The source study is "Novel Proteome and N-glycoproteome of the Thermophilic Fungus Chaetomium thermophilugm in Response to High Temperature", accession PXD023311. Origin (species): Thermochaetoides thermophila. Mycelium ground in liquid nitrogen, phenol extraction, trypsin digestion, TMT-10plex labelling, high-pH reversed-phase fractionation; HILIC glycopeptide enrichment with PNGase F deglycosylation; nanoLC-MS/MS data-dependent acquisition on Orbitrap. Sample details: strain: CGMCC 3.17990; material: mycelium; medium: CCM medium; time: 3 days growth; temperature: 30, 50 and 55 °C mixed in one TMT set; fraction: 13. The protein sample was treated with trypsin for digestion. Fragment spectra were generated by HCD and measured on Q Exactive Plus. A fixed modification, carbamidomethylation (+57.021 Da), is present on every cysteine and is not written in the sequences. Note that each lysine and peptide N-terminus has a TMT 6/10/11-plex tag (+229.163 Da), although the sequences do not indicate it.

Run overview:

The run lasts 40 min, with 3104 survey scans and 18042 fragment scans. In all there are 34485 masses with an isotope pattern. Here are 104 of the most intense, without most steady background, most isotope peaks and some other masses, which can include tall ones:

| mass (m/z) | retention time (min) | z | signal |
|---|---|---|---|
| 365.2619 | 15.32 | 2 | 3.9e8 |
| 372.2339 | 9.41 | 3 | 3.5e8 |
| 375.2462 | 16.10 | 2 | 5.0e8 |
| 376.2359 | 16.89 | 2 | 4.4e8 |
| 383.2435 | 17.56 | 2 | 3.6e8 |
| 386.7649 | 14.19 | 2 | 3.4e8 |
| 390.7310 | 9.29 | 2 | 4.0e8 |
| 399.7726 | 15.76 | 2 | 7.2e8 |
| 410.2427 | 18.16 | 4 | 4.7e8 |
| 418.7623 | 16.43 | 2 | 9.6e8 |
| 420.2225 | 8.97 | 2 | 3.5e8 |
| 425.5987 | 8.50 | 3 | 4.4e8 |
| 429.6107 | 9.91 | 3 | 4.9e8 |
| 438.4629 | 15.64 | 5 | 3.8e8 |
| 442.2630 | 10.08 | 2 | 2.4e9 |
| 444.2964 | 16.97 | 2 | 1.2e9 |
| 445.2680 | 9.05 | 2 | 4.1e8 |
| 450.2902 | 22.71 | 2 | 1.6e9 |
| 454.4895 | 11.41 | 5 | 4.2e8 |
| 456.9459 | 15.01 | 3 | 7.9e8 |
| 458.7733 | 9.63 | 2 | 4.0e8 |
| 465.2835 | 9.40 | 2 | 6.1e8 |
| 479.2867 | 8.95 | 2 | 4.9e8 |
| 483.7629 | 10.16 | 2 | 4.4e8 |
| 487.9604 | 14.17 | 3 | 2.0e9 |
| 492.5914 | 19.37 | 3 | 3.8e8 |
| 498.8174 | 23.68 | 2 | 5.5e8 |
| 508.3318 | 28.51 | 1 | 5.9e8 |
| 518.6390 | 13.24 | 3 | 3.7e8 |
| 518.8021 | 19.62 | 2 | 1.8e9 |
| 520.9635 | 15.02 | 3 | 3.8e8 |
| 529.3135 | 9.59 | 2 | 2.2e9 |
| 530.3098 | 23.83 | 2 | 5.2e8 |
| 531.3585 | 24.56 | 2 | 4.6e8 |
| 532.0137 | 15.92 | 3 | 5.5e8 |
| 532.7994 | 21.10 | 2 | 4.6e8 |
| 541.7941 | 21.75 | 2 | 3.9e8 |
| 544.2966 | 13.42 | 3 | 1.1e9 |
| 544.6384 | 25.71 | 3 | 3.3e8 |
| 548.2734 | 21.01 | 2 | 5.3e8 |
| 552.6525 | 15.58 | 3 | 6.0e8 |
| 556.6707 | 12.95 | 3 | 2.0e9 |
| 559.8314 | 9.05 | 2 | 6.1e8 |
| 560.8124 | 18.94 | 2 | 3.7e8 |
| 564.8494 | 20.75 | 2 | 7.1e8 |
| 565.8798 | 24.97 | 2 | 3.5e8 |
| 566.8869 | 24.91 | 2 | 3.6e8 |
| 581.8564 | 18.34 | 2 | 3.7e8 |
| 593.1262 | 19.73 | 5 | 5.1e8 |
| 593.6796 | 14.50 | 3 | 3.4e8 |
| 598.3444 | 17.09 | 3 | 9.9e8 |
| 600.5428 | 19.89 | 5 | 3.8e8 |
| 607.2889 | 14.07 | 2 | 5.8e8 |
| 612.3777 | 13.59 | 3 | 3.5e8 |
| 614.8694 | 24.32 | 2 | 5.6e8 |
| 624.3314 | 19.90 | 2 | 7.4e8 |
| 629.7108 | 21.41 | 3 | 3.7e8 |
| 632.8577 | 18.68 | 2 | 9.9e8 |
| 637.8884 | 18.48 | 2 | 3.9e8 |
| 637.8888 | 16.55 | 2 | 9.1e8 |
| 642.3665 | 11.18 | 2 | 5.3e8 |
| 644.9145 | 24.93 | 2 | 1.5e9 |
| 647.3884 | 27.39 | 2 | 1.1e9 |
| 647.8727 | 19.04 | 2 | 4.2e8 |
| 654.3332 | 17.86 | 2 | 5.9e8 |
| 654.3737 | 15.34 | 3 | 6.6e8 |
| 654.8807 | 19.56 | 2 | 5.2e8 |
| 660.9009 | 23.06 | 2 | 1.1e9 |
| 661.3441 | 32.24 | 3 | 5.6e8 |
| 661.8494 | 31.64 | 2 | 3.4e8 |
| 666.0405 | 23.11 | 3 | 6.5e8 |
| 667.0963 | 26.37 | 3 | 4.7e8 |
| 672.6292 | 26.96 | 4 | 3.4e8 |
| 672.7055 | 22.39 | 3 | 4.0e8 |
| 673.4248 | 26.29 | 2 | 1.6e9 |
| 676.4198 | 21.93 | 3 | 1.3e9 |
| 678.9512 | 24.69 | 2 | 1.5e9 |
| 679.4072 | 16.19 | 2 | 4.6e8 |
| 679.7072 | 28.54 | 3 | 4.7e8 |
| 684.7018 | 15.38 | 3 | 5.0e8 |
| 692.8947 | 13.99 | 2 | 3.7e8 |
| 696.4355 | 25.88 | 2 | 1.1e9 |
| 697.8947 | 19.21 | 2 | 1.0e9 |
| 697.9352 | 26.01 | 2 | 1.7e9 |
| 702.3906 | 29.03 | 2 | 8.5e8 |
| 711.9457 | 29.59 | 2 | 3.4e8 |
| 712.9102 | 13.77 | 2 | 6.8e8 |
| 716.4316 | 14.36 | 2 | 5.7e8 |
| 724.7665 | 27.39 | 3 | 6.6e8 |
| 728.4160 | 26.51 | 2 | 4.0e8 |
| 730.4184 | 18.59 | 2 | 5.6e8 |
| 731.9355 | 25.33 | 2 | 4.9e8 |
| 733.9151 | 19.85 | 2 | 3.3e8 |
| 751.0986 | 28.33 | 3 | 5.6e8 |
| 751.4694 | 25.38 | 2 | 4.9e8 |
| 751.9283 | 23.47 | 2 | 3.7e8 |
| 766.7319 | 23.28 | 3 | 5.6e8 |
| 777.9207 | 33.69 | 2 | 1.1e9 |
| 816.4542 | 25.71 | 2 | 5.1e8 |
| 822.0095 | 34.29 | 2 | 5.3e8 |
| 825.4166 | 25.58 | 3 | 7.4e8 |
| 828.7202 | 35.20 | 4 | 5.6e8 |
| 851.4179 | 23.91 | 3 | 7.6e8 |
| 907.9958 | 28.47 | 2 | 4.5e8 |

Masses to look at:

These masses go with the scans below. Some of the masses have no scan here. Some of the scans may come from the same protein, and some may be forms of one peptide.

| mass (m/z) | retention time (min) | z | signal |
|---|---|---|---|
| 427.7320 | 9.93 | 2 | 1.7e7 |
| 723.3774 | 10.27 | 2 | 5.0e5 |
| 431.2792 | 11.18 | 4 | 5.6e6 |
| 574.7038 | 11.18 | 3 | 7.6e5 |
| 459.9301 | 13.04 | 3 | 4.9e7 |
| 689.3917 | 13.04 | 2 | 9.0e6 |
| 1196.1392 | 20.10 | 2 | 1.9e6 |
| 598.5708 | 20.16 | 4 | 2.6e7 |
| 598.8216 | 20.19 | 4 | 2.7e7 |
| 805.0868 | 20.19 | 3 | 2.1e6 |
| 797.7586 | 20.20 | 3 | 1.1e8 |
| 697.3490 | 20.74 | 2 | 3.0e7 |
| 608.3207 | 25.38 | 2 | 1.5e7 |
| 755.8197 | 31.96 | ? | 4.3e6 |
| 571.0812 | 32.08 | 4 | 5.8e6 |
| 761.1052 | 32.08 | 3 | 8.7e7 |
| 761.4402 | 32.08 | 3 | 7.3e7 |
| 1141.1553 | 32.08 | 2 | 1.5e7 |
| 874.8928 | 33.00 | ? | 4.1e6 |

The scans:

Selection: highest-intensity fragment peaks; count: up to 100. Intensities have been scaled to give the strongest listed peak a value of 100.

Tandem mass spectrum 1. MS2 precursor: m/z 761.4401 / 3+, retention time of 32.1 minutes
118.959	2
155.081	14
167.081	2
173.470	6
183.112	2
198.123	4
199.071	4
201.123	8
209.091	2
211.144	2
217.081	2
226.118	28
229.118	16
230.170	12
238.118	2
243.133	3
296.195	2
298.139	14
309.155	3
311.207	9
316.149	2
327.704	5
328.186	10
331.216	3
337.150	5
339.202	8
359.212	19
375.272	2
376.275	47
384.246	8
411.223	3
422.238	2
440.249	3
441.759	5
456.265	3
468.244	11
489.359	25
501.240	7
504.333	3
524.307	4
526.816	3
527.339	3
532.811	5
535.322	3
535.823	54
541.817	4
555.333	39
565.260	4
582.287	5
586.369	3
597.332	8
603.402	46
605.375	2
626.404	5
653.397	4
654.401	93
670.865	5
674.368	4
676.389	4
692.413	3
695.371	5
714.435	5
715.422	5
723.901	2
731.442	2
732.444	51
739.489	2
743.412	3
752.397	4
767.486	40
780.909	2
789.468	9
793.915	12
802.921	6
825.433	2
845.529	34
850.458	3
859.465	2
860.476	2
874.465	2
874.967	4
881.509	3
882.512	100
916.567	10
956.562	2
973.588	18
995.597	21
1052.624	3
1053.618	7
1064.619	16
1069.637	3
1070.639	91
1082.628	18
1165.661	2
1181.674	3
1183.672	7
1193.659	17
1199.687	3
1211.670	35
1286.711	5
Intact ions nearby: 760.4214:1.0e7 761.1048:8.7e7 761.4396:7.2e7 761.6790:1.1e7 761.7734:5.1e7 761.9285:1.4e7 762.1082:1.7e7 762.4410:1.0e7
ID: EPVVIDLSEPGALENLK with an M+1 precursor - high
Source protein: Rho GDP-dissociation inhibitor-like protein (CTHT_0036910, G0S7N0, Chaetomium thermophilum)
Fragment assignments:
mz,ion
376.28,y1
489.36,y2
603.40,y3
732.44,y4
845.53,y5
916.57,y6
973.59,y7
1070.64,y8
535.82,y8++
1199.69,y9
1286.71,y10
359.21,b1
456.27,b2
555.33,b3
654.40,b4
767.49,b5
882.51,b6
995.60,b7
1082.63,b8
1211.67,b9
586.37,y3-NH3
714.44,y4-H2O
715.42,y4-NH3
956.56,y7-NH3
1052.62,y8-H2O
1053.62,y8-NH3
526.82,y8-H2O++
1181.67,y9-H2O
1064.62,b8-H2O
1193.66,b9-H2O
331.22,a1
527.34,a3
626.40,a4
739.49,a5
1183.67,a9
155.08,int(PG)
183.11,int(LS-H2O)
199.07,int(SE-H2O)
201.12,int(LS)
217.08,int(SE)
226.12,int(PGA)
229.12,int(ID)
243.13,int(LE)
296.20,int(PVV)
298.14,int(DLS-H2O)
316.15,int(DLS)
328.19,int(VID)
339.20,int(PGAL)
468.24,int(PGALE)
524.31,int(PVVID)
582.29,int(PGALEN)
230.17,tag ion

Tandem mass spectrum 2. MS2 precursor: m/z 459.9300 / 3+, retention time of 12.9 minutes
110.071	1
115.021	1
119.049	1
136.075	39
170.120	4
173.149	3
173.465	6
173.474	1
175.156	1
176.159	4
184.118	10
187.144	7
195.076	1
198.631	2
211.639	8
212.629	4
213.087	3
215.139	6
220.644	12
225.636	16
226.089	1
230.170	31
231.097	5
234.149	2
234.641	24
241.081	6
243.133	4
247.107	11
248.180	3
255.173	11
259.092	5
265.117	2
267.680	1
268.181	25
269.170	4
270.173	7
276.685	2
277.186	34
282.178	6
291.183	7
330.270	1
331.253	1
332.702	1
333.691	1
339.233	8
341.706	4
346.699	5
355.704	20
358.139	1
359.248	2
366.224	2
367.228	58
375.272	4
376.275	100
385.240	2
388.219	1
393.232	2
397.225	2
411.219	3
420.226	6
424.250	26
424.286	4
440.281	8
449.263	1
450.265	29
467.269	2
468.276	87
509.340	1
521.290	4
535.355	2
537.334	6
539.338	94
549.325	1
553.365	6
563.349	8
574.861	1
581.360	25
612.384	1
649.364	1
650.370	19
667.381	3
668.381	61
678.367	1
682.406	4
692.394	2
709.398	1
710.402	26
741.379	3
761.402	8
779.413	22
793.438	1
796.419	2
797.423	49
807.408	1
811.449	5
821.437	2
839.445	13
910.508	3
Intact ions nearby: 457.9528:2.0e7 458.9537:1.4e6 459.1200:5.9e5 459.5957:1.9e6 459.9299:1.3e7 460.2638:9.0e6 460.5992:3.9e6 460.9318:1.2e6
ID: HTLEEYK - high
Source protein: Rho GDP-dissociation inhibitor-like protein (CTHT_0036910, G0S7N0, Chaetomium thermophilum)
Fragment assignments:
mz,ion
376.28,y1
539.34,y2
270.17,y2++
668.38,y3
797.42,y4
910.51,y5
367.23,b1
184.12,b1++
468.28,b2
234.64,b2++
581.36,b3
291.18,b3++
710.40,b4
355.70,b4++
839.45,b5
420.23,b5++
359.25,y1-NH3
650.37,y3-H2O
779.41,y4-H2O
450.27,b2-H2O
225.64,b2-H2O++
563.35,b3-H2O
282.18,b3-H2O++
692.39,b4-H2O
346.70,b4-H2O++
821.44,b5-H2O
411.22,b5-H2O++
339.23,a1
440.28,a2
553.37,a3
682.41,a4
811.45,a5
187.14,int(TL-CO)
215.14,int(TL)
231.10,int(EE-CO)
241.08,int(EE-H2O)
243.13,int(LE)
259.09,int(EE)
110.07,immonium H
136.08,immonium Y
230.17,tag ion

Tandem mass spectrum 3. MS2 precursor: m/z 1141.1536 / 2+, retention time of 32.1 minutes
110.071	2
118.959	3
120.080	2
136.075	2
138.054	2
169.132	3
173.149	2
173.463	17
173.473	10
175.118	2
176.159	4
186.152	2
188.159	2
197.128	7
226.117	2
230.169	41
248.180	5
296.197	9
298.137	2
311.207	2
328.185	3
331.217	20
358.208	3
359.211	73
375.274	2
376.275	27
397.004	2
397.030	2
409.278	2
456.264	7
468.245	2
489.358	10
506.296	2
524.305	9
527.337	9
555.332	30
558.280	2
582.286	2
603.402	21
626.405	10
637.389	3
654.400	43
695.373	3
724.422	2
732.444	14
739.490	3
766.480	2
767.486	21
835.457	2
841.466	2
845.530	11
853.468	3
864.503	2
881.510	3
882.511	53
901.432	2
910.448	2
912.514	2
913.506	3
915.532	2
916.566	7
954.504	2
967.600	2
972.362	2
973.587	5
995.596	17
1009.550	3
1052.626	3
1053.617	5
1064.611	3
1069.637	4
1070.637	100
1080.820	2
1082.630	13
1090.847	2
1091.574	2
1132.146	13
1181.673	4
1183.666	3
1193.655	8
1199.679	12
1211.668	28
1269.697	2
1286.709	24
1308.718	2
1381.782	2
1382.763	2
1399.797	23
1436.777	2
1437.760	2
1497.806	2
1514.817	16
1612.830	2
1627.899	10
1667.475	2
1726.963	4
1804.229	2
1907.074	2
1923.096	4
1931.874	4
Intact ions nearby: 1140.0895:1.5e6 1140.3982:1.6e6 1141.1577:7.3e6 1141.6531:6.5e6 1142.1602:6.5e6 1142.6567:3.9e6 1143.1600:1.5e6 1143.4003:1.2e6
ID: EPVVIDLSEPGALENLK - high
Source protein: Rho GDP-dissociation inhibitor-like protein (CTHT_0036910, G0S7N0, Chaetomium thermophilum)
Fragment assignments:
mz,ion
376.28,y1
489.36,y2
603.40,y3
732.44,y4
845.53,y5
916.57,y6
973.59,y7
1070.64,y8
1199.68,y9
1286.71,y10
1399.80,y11
1514.82,y12
1627.90,y13
1726.96,y14
1923.10,y16
359.21,b1
456.26,b2
555.33,b3
654.40,b4
767.49,b5
882.51,b6
995.60,b7
1082.63,b8
1211.67,b9
1308.72,b10
1436.78,b12
1052.63,y8-H2O
1053.62,y8-NH3
1181.67,y9-H2O
1381.78,y11-H2O
1382.76,y11-NH3
1497.81,y12-NH3
864.50,b6-H2O
1064.61,b8-H2O
1193.66,b9-H2O
331.22,a1
527.34,a3
626.41,a4
739.49,a5
967.60,a7
1183.67,a9
1132.15,precursor-H2O++
169.13,int(PV-CO)
197.13,int(PV)
226.12,int(PGA)
296.20,int(PVV)
328.19,int(VID)
409.28,int(PVVI)
468.25,int(PGALE)
524.31,int(PVVID)
582.29,int(PGALEN)
637.39,int(PVVIDL)
230.17,tag ion

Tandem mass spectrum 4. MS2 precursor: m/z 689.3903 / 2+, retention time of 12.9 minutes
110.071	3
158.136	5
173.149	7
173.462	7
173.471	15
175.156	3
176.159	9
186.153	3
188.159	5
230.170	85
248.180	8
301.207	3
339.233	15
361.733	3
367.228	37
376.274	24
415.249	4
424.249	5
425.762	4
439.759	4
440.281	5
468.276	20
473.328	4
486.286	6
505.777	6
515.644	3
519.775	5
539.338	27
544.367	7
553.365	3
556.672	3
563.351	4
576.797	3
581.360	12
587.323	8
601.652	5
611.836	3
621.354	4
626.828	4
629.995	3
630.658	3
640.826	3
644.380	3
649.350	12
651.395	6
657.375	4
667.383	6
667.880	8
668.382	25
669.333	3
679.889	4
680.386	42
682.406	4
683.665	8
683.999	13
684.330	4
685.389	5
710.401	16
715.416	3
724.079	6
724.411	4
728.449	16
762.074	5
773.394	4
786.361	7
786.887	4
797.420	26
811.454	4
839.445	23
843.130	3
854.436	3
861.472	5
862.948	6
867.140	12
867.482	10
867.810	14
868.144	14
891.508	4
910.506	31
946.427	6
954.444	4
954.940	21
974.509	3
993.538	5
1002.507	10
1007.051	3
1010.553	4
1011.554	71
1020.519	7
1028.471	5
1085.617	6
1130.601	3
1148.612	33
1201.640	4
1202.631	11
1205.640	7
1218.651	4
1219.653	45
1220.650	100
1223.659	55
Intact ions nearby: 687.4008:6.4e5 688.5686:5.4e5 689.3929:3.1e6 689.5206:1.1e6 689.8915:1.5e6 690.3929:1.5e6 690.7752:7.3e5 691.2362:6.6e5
Same neutral mass as scan 2, at another charge and at about the same time. Recurring here: that scan's b3, b4, b5, y1, y2, y3, y4 and y5.
ID: HTLEEYK - high
Source protein: Rho GDP-dissociation inhibitor-like protein (CTHT_0036910, G0S7N0, Chaetomium thermophilum)
Fragment assignments:
mz,ion
376.27,y1
539.34,y2
668.38,y3
797.42,y4
910.51,y5
1011.55,y6
367.23,b1
468.28,b2
581.36,b3
710.40,b4
839.45,b5
1002.51,b6
993.54,y6-H2O
563.35,b3-H2O
339.23,a1
440.28,a2
553.37,a3
682.41,a4
811.45,a5
974.51,a6
680.39,precursor-H2O++
110.07,immonium H
230.17,tag ion

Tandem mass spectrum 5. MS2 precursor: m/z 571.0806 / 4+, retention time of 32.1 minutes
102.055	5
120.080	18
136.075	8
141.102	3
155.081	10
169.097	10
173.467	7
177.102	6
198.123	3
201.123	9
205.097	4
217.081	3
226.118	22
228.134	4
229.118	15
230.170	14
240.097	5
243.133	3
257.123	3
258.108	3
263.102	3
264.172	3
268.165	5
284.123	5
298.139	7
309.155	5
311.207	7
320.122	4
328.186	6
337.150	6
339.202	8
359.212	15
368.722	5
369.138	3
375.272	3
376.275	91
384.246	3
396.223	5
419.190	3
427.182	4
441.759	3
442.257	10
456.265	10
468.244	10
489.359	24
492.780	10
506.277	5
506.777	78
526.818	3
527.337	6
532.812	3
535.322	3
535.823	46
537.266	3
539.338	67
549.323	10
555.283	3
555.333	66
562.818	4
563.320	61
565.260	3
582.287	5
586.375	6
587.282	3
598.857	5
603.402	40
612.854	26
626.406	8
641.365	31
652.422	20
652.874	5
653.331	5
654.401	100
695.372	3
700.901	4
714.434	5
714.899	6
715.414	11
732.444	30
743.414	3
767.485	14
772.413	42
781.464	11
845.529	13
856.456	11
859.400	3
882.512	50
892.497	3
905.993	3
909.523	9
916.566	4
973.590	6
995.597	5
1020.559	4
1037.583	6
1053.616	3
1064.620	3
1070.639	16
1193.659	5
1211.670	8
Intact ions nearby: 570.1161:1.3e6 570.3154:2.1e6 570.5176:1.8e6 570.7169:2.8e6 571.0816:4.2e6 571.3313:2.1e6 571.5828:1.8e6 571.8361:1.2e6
Same neutral mass as scan 3, at another charge and at about the same time. Recurring here: scan 3's y1, y2, y3, y4, y5, y6, y7 and y8.
ID: EPVVIDLSEPGALENLK - high
Source protein: Rho GDP-dissociation inhibitor-like protein (CTHT_0036910, G0S7N0, Chaetomium thermophilum)
Fragment assignments:
mz,ion
376.28,y1
489.36,y2
603.40,y3
732.44,y4
845.53,y5
916.57,y6
973.59,y7
1070.64,y8
535.82,y8++
359.21,b1
456.27,b2
555.33,b3
654.40,b4
767.49,b5
882.51,b6
995.60,b7
1211.67,b9
586.38,y3-NH3
714.43,y4-H2O
715.41,y4-NH3
1053.62,y8-NH3
526.82,y8-H2O++
1064.62,b8-H2O
1193.66,b9-H2O
527.34,a3
626.41,a4
155.08,int(PG)
201.12,int(LS)
217.08,int(SE)
226.12,int(PGA)
228.13,int(NL)
229.12,int(ID)
243.13,int(LE)
284.12,int(EPG)
328.19,int(VID)
339.20,int(PGAL)
468.24,int(PGALE)
582.29,int(PGALEN)
102.06,immonium E
230.17,tag ion

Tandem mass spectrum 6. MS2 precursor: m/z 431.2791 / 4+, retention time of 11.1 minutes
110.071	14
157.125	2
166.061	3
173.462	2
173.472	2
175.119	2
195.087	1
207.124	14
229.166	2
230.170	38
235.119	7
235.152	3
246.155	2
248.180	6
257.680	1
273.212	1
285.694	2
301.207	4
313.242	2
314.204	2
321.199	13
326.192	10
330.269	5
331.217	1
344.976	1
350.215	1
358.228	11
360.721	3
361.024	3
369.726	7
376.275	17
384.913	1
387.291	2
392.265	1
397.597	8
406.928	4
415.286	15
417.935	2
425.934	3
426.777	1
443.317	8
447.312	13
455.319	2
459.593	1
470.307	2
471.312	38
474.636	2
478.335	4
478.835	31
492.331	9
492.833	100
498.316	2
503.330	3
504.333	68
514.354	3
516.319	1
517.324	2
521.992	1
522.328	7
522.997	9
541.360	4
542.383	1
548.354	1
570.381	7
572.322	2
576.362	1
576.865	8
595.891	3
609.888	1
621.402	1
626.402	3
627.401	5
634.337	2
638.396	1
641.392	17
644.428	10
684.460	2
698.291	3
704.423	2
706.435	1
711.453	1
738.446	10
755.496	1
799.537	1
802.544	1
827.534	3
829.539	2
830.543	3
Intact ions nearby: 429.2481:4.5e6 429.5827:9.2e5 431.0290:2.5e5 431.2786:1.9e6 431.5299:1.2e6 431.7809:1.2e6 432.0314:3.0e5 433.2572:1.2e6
ID: AGLVGKPHGAK - high
Source protein: Uncharacterized protein (CTHT_0034830, G0S6G4, Chaetomium thermophilum)
Fragment assignments:
mz,ion
376.28,y1
447.31,y2
504.33,y3
641.39,y4
321.20,y4++
738.45,y5
369.73,y5++
548.35,y6++
576.87,y7++
384.91,y7+++
626.40,y8++
417.94,y8+++
711.45,y10++
474.64,y10+++
301.21,b1
358.23,b2
471.31,b3
570.38,b4
627.40,b5
492.83,b6++
541.36,b7++
609.89,b8++
406.93,b8+++
638.40,b9++
425.93,b9+++
273.21,a1
443.32,a3
542.38,a4
426.78,precursor-H2O++++
195.09,int(HG)
207.12,int(PH-CO)
235.12,int(PH)
387.29,int(GK-CO)
415.29,int(GK)
455.32,int(KP)
514.35,int(VGK)
110.07,immonium H
230.17,tag ion

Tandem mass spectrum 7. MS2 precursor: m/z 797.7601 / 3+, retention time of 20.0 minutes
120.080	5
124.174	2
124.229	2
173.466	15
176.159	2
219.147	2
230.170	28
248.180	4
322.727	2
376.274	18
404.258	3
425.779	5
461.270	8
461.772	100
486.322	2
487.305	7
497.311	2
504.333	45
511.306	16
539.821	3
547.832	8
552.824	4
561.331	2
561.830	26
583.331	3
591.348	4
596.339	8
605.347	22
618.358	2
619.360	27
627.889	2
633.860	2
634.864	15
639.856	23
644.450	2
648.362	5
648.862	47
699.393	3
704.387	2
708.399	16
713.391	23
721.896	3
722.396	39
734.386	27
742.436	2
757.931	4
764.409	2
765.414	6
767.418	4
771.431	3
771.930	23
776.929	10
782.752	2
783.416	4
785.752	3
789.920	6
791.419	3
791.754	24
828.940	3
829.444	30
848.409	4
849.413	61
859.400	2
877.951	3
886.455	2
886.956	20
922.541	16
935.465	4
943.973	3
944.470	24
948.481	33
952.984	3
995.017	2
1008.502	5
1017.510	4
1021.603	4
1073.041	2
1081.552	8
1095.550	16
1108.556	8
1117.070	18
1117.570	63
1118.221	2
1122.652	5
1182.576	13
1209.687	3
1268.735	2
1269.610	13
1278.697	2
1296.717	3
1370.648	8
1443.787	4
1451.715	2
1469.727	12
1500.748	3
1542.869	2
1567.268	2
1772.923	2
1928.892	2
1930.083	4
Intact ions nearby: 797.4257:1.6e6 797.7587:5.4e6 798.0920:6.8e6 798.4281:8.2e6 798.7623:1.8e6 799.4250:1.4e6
ID: GKYDVTSSFVDDDQK - high
Source protein: Rho GDP-dissociation inhibitor-like protein (CTHT_0036910, G0S7N0, Chaetomium thermophilum)
Fragment assignments:
mz,ion
376.27,y1
504.33,y2
619.36,y3
734.39,y4
849.41,y5
948.48,y6
1095.55,y7
1182.58,y8
1269.61,y9
1370.65,y10
1469.73,y11
644.45,b2
322.73,b2++
404.26,b3++
922.54,b4
461.77,b4++
1021.60,b5
511.31,b5++
1122.65,b6
561.83,b6++
1209.69,b7
605.35,b7++
1296.72,b8
648.86,b8++
1443.79,b9
722.40,b9++
771.93,b10++
829.44,b11++
886.96,b12++
944.47,b13++
1008.50,b14++
486.32,y2-H2O
487.31,y2-NH3
1451.72,y11-H2O
552.82,b6-H2O++
596.34,b7-H2O++
1278.70,b8-H2O
639.86,b8-H2O++
713.39,b9-H2O++
877.95,b12-H2O++
935.47,b13-H2O++
791.75,precursor-H2O+++
120.08,immonium F
230.17,tag ion

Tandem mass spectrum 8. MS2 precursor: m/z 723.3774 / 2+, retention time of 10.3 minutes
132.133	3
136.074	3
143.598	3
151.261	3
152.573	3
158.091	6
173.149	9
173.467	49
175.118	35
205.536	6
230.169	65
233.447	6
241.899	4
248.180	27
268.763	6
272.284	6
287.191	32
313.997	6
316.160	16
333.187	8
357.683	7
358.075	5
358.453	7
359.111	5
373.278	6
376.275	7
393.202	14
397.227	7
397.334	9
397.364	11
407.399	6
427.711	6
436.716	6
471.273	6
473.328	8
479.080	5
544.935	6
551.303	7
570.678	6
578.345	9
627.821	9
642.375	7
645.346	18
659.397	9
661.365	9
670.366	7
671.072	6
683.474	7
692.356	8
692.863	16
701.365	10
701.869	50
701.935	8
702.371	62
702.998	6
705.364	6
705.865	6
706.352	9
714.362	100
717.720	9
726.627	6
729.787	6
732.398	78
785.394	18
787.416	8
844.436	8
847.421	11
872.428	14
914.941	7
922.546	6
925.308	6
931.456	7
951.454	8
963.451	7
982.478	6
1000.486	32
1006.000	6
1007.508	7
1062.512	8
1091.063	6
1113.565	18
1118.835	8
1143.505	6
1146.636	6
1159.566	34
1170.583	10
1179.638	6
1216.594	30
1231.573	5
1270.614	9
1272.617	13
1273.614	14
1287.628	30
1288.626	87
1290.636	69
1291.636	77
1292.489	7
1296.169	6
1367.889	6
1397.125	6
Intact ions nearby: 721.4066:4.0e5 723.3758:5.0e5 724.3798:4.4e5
ID: GPSQDASQLGTR - high
Source protein: RING-type E3 ubiquitin transferase (CTHT_0008370, G0S013, Chaetomium thermophilum)
Fragment assignments:
mz,ion
175.12,y1
333.19,y3
661.37,y6
732.40,y7
847.42,y8
1062.51,y10
1159.57,y11
287.19,b1
471.27,b3
714.36,b5
785.39,b6
872.43,b7
1000.49,b8
1113.57,b9
1170.58,b10
158.09,y1-NH3
316.16,y3-NH3
982.48,b8-H2O
844.44,a7
230.17,tag ion

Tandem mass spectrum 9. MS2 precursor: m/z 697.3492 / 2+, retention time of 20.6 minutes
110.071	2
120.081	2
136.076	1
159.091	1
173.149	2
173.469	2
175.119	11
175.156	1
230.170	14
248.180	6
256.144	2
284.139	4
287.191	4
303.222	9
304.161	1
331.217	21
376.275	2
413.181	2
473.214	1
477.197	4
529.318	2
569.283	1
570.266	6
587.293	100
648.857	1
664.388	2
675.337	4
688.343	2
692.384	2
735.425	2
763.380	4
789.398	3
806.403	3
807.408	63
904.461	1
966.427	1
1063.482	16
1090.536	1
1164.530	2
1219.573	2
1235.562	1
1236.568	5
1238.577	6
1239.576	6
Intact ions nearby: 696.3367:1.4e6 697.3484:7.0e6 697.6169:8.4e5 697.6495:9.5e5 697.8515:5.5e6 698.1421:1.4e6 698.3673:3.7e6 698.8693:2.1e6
ID: TPTYDPWER - high
Source protein: Uncharacterized protein (CTHT_0025810, G0S681, Chaetomium thermophilum)
Fragment assignments:
mz,ion
175.12,y1
304.16,y2
587.29,y4
966.43,y7
1063.48,y8
331.22,b1
529.32,b3
692.38,b4
807.41,b5
904.46,b6
1090.54,b7
1219.57,b8
473.21,y3-NH3
569.28,y4-H2O
570.27,y4-NH3
789.40,b5-H2O
303.22,a1
664.39,a4
688.34,precursor-H2O++
256.14,int(PW-CO)
284.14,int(PW)
413.18,int(PWE)
477.20,int(PTYD)
136.08,immonium Y
159.09,immonium W
230.17,tag ion

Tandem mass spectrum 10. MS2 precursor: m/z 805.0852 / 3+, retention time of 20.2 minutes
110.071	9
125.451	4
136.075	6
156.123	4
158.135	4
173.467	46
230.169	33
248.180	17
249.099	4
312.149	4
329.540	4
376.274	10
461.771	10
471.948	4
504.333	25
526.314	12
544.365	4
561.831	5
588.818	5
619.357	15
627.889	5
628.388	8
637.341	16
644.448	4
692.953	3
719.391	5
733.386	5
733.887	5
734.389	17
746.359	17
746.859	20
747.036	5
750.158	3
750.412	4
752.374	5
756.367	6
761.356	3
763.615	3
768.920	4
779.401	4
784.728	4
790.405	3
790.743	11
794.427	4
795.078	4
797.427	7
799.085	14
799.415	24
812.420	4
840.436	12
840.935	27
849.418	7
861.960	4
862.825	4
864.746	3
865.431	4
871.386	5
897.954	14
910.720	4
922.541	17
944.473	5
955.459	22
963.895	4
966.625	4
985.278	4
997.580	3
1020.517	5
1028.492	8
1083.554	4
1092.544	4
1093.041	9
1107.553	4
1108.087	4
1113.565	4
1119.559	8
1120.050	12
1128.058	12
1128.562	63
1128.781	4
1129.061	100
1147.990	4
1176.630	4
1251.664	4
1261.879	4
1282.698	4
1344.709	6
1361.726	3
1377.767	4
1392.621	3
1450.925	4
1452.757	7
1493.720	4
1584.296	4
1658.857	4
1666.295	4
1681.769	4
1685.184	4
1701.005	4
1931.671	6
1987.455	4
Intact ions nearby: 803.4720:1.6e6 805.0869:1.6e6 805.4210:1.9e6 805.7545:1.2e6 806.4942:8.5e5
Compared with scan 7, the neutral mass is about 21.98 Da heavier. Recurring here: scan 7's b2, b4, b4++, b6++, y1, y2, y3 and y4. Moved by the same mass, divided by the ion's charge: scan 7's b11++ to 840.44, b12++ to 897.95, b13++ to 955.46, y5 to 871.39.
ID: GKYDVTSSFVDDDQK and a sodium ion in place of a proton (+21.982 Da), position not fixed by the fragments - fairly high
Source protein: Rho GDP-dissociation inhibitor-like protein (CTHT_0036910, G0S7N0, Chaetomium thermophilum)
Fragment assignments:
mz,ion
376.27,y1
504.33,y2
619.36,y3
734.39,y4
871.39,y5
746.36,y11++
644.45,b2
922.54,b4
461.77,b4++
561.83,b6++
840.44,b11++
897.95,b12++
955.46,b13++
799.09,precursor-H2O+++
799.42,precursor-NH3+++
136.08,immonium Y
230.17,tag ion
746.86,y11++ isotope

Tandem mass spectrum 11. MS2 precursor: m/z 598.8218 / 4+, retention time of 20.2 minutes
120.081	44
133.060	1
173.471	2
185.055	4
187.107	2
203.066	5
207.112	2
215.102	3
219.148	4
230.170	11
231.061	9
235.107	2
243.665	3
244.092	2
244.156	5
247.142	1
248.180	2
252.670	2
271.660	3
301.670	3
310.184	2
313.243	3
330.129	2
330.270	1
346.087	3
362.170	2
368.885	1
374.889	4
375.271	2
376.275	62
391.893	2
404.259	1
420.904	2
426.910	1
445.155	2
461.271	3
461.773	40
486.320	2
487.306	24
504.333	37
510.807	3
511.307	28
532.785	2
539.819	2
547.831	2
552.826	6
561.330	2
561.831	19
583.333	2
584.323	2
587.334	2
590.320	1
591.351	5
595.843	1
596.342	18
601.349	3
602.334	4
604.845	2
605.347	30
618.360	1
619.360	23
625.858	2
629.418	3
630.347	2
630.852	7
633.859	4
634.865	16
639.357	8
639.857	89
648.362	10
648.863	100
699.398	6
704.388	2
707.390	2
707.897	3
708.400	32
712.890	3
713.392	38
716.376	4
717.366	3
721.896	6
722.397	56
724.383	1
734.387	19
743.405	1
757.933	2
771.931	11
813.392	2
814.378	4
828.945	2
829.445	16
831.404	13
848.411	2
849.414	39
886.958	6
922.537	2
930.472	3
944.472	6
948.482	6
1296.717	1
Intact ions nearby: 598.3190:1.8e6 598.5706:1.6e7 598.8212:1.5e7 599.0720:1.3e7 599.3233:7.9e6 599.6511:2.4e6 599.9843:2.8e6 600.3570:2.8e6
ID: GKYDVTSSFVDDDQK with an M+1 precursor - high
Source protein: Rho GDP-dissociation inhibitor-like protein (CTHT_0036910, G0S7N0, Chaetomium thermophilum)
Fragment assignments:
mz,ion
376.28,y1
504.33,y2
252.67,y2++
619.36,y3
310.18,y3++
734.39,y4
849.41,y5
948.48,y6
404.26,b3++
922.54,b4
461.77,b4++
511.31,b5++
561.83,b6++
605.35,b7++
1296.72,b8
648.86,b8++
722.40,b9++
771.93,b10++
829.45,b11++
886.96,b12++
944.47,b13++
486.32,y2-H2O
487.31,y2-NH3
244.16,y2-NH3++
601.35,y3-H2O
602.33,y3-NH3
301.67,y3-NH3++
716.38,y4-H2O
717.37,y4-NH3
831.40,y5-H2O
930.47,y6-H2O
552.83,b6-H2O++
596.34,b7-H2O++
639.86,b8-H2O++
713.39,b9-H2O++
187.11,int(DV-CO)
203.07,int(DD-CO)
207.11,int(SF-CO)
215.10,int(DV)
219.15,int(FV-CO)
231.06,int(DD)
235.11,int(SF)
244.09,int(DQ)
247.14,int(FV)
330.13,int(VDD)
346.09,int(DDD)
362.17,int(FVD)
445.16,int(VDDD)
120.08,immonium F
230.17,tag ion

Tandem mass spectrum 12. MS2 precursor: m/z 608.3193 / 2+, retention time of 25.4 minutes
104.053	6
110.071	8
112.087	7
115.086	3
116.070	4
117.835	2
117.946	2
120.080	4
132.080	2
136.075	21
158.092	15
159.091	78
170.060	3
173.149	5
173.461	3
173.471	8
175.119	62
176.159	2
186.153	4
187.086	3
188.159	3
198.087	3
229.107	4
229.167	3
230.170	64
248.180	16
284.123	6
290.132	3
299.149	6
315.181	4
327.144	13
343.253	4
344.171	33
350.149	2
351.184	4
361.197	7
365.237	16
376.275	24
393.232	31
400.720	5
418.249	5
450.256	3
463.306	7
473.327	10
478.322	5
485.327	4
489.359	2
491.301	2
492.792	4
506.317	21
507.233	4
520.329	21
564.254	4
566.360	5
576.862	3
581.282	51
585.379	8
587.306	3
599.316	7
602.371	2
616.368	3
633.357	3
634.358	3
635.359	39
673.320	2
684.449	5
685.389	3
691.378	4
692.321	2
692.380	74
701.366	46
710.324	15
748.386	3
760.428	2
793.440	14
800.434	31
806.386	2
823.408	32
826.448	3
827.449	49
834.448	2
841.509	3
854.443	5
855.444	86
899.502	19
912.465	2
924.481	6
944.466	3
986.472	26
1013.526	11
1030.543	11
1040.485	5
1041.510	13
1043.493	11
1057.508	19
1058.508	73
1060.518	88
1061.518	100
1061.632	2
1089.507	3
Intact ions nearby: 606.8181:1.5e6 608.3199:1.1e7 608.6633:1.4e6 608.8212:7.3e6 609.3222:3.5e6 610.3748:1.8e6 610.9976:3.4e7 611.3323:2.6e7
ID: YLEGYWR - high
Source protein: Phosphoketolase-like protein (CTHT_0017250, G0S2H5, Chaetomium thermophilum)
Fragment assignments:
mz,ion
175.12,y1
361.20,y2
581.28,y4
710.32,y5
823.41,y6
393.23,b1
506.32,b2
635.36,b3
692.38,b4
855.44,b5
158.09,y1-NH3
344.17,y2-NH3
507.23,y3-NH3
564.25,y4-NH3
806.39,y6-NH3
365.24,a1
478.32,a2
827.45,a5
599.32,precursor-H2O++
350.15,int(YW)
112.09,immonium R-NH3
136.08,immonium Y
159.09,immonium W
230.17,tag ion
Further peaks fit a co-eluting peptide: TSPADVVMWSGSK, 3+, precursor 608.33. Ions: y1 376.28, b2 418.25, y2 463.31, y3 520.33, b5 701.37, y5 793.44, b6 800.43, b7 899.50, y6 924.48, b8 1030.54

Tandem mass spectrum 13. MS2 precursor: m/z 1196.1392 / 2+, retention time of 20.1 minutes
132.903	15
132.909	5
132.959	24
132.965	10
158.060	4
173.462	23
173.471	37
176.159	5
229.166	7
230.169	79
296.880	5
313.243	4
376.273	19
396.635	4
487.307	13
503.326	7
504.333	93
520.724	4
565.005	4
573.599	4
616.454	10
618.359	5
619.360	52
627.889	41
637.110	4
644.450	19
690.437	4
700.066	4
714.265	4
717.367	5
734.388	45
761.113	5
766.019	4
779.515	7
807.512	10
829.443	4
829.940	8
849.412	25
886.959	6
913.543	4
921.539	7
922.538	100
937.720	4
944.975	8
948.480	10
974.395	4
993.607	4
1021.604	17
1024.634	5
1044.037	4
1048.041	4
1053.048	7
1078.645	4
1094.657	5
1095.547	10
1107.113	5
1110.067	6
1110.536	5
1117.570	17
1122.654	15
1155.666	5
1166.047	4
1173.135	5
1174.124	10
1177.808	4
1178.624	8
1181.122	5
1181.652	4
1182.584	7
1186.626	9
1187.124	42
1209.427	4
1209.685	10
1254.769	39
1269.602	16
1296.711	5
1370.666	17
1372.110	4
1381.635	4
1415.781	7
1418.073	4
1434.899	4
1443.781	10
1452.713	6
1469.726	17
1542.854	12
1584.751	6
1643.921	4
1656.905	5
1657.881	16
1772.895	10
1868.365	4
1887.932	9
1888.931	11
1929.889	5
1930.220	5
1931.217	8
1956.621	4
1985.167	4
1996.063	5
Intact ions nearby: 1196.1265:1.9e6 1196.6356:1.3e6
The same neutral mass as scan 7, in a different charge state and at about the same time. The peaks in common include scan 7's y4, y5, y6, y7, y8, y9, y10 and y11.
ID: GKYDVTSSFVDDDQK - high
Source protein: Rho GDP-dissociation inhibitor-like protein (CTHT_0036910, G0S7N0, Chaetomium thermophilum)
Fragment assignments:
mz,ion
376.27,y1
504.33,y2
619.36,y3
734.39,y4
849.41,y5
948.48,y6
1095.55,y7
1182.58,y8
1269.60,y9
1370.67,y10
1469.73,y11
1584.75,y12
1053.05,y14++
644.45,b2
807.51,b3
922.54,b4
1021.60,b5
1122.65,b6
1209.69,b7
1296.71,b8
1443.78,b9
1542.85,b10
1657.88,b11
829.44,b11++
1772.90,b12
886.96,b12++
1887.93,b13
487.31,y2-NH3
717.37,y4-NH3
1452.71,y11-NH3
1044.04,y14-H2O++
616.45,a2
779.52,a3
993.61,a5
1094.66,a6
1415.78,a9
1187.12,precursor-H2O++
230.17,tag ion
829.94,b11++ isotope
1888.93,b13 isotope

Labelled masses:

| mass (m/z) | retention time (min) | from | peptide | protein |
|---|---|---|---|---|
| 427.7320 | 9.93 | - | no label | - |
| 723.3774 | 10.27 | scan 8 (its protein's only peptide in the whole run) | GPSQDASQLGTR | RING-type E3 ubiquitin transferase (G0S013) (rests on one peptide) |
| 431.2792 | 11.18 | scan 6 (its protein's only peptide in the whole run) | AGLVGKPHGAK | Uncharacterized protein (G0S6G4) (rests on one peptide) |
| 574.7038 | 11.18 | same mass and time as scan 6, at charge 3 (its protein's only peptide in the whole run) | AGLVGKPHGAK | Uncharacterized protein (G0S6G4) (rests on one peptide) |
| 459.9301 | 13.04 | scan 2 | HTLEEYK | Rho GDP-dissociation inhibitor-like protein (G0S7N0) |
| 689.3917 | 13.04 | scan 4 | HTLEEYK | Rho GDP-dissociation inhibitor-like protein (G0S7N0) |
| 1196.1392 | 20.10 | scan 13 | GKYDVTSSFVDDDQK | Rho GDP-dissociation inhibitor-like protein (G0S7N0) |
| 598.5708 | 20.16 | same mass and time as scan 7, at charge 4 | GKYDVTSSFVDDDQK | Rho GDP-dissociation inhibitor-like protein (G0S7N0) |
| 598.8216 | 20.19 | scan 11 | GKYDVTSSFVDDDQK with an M+1 precursor | Rho GDP-dissociation inhibitor-like protein (G0S7N0) |
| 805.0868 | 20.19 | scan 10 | GKYDVTSSFVDDDQK plus a sodium ion in place of a proton (+21.982 Da), site not determined | Rho GDP-dissociation inhibitor-like protein (G0S7N0) |
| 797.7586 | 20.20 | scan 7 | GKYDVTSSFVDDDQK | Rho GDP-dissociation inhibitor-like protein (G0S7N0) |
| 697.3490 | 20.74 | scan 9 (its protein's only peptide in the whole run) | TPTYDPWER | Uncharacterized protein (G0S681) (rests on one peptide) |
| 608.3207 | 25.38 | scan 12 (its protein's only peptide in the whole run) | YLEGYWR | Phosphoketolase-like protein (G0S2H5) (rests on one peptide) |
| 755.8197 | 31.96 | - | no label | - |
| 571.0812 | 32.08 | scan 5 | EPVVIDLSEPGALENLK | Rho GDP-dissociation inhibitor-like protein (G0S7N0) |
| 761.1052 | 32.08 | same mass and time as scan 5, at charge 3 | EPVVIDLSEPGALENLK | Rho GDP-dissociation inhibitor-like protein (G0S7N0) |
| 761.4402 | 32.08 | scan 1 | EPVVIDLSEPGALENLK with an M+1 precursor | Rho GDP-dissociation inhibitor-like protein (G0S7N0) |
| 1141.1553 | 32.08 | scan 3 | EPVVIDLSEPGALENLK | Rho GDP-dissociation inhibitor-like protein (G0S7N0) |
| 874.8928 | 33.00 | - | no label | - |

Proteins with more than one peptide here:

- Scans 1, 2, 3, 4, 5, 7, 10, 11 and 13: 3 peptides of Rho GDP-dissociation inhibitor-like protein (CTHT_0036910, G0S7N0, Chaetomium thermophilum). These scans cover residues 24-30, 100-116 and 196-210 of its 225 residues.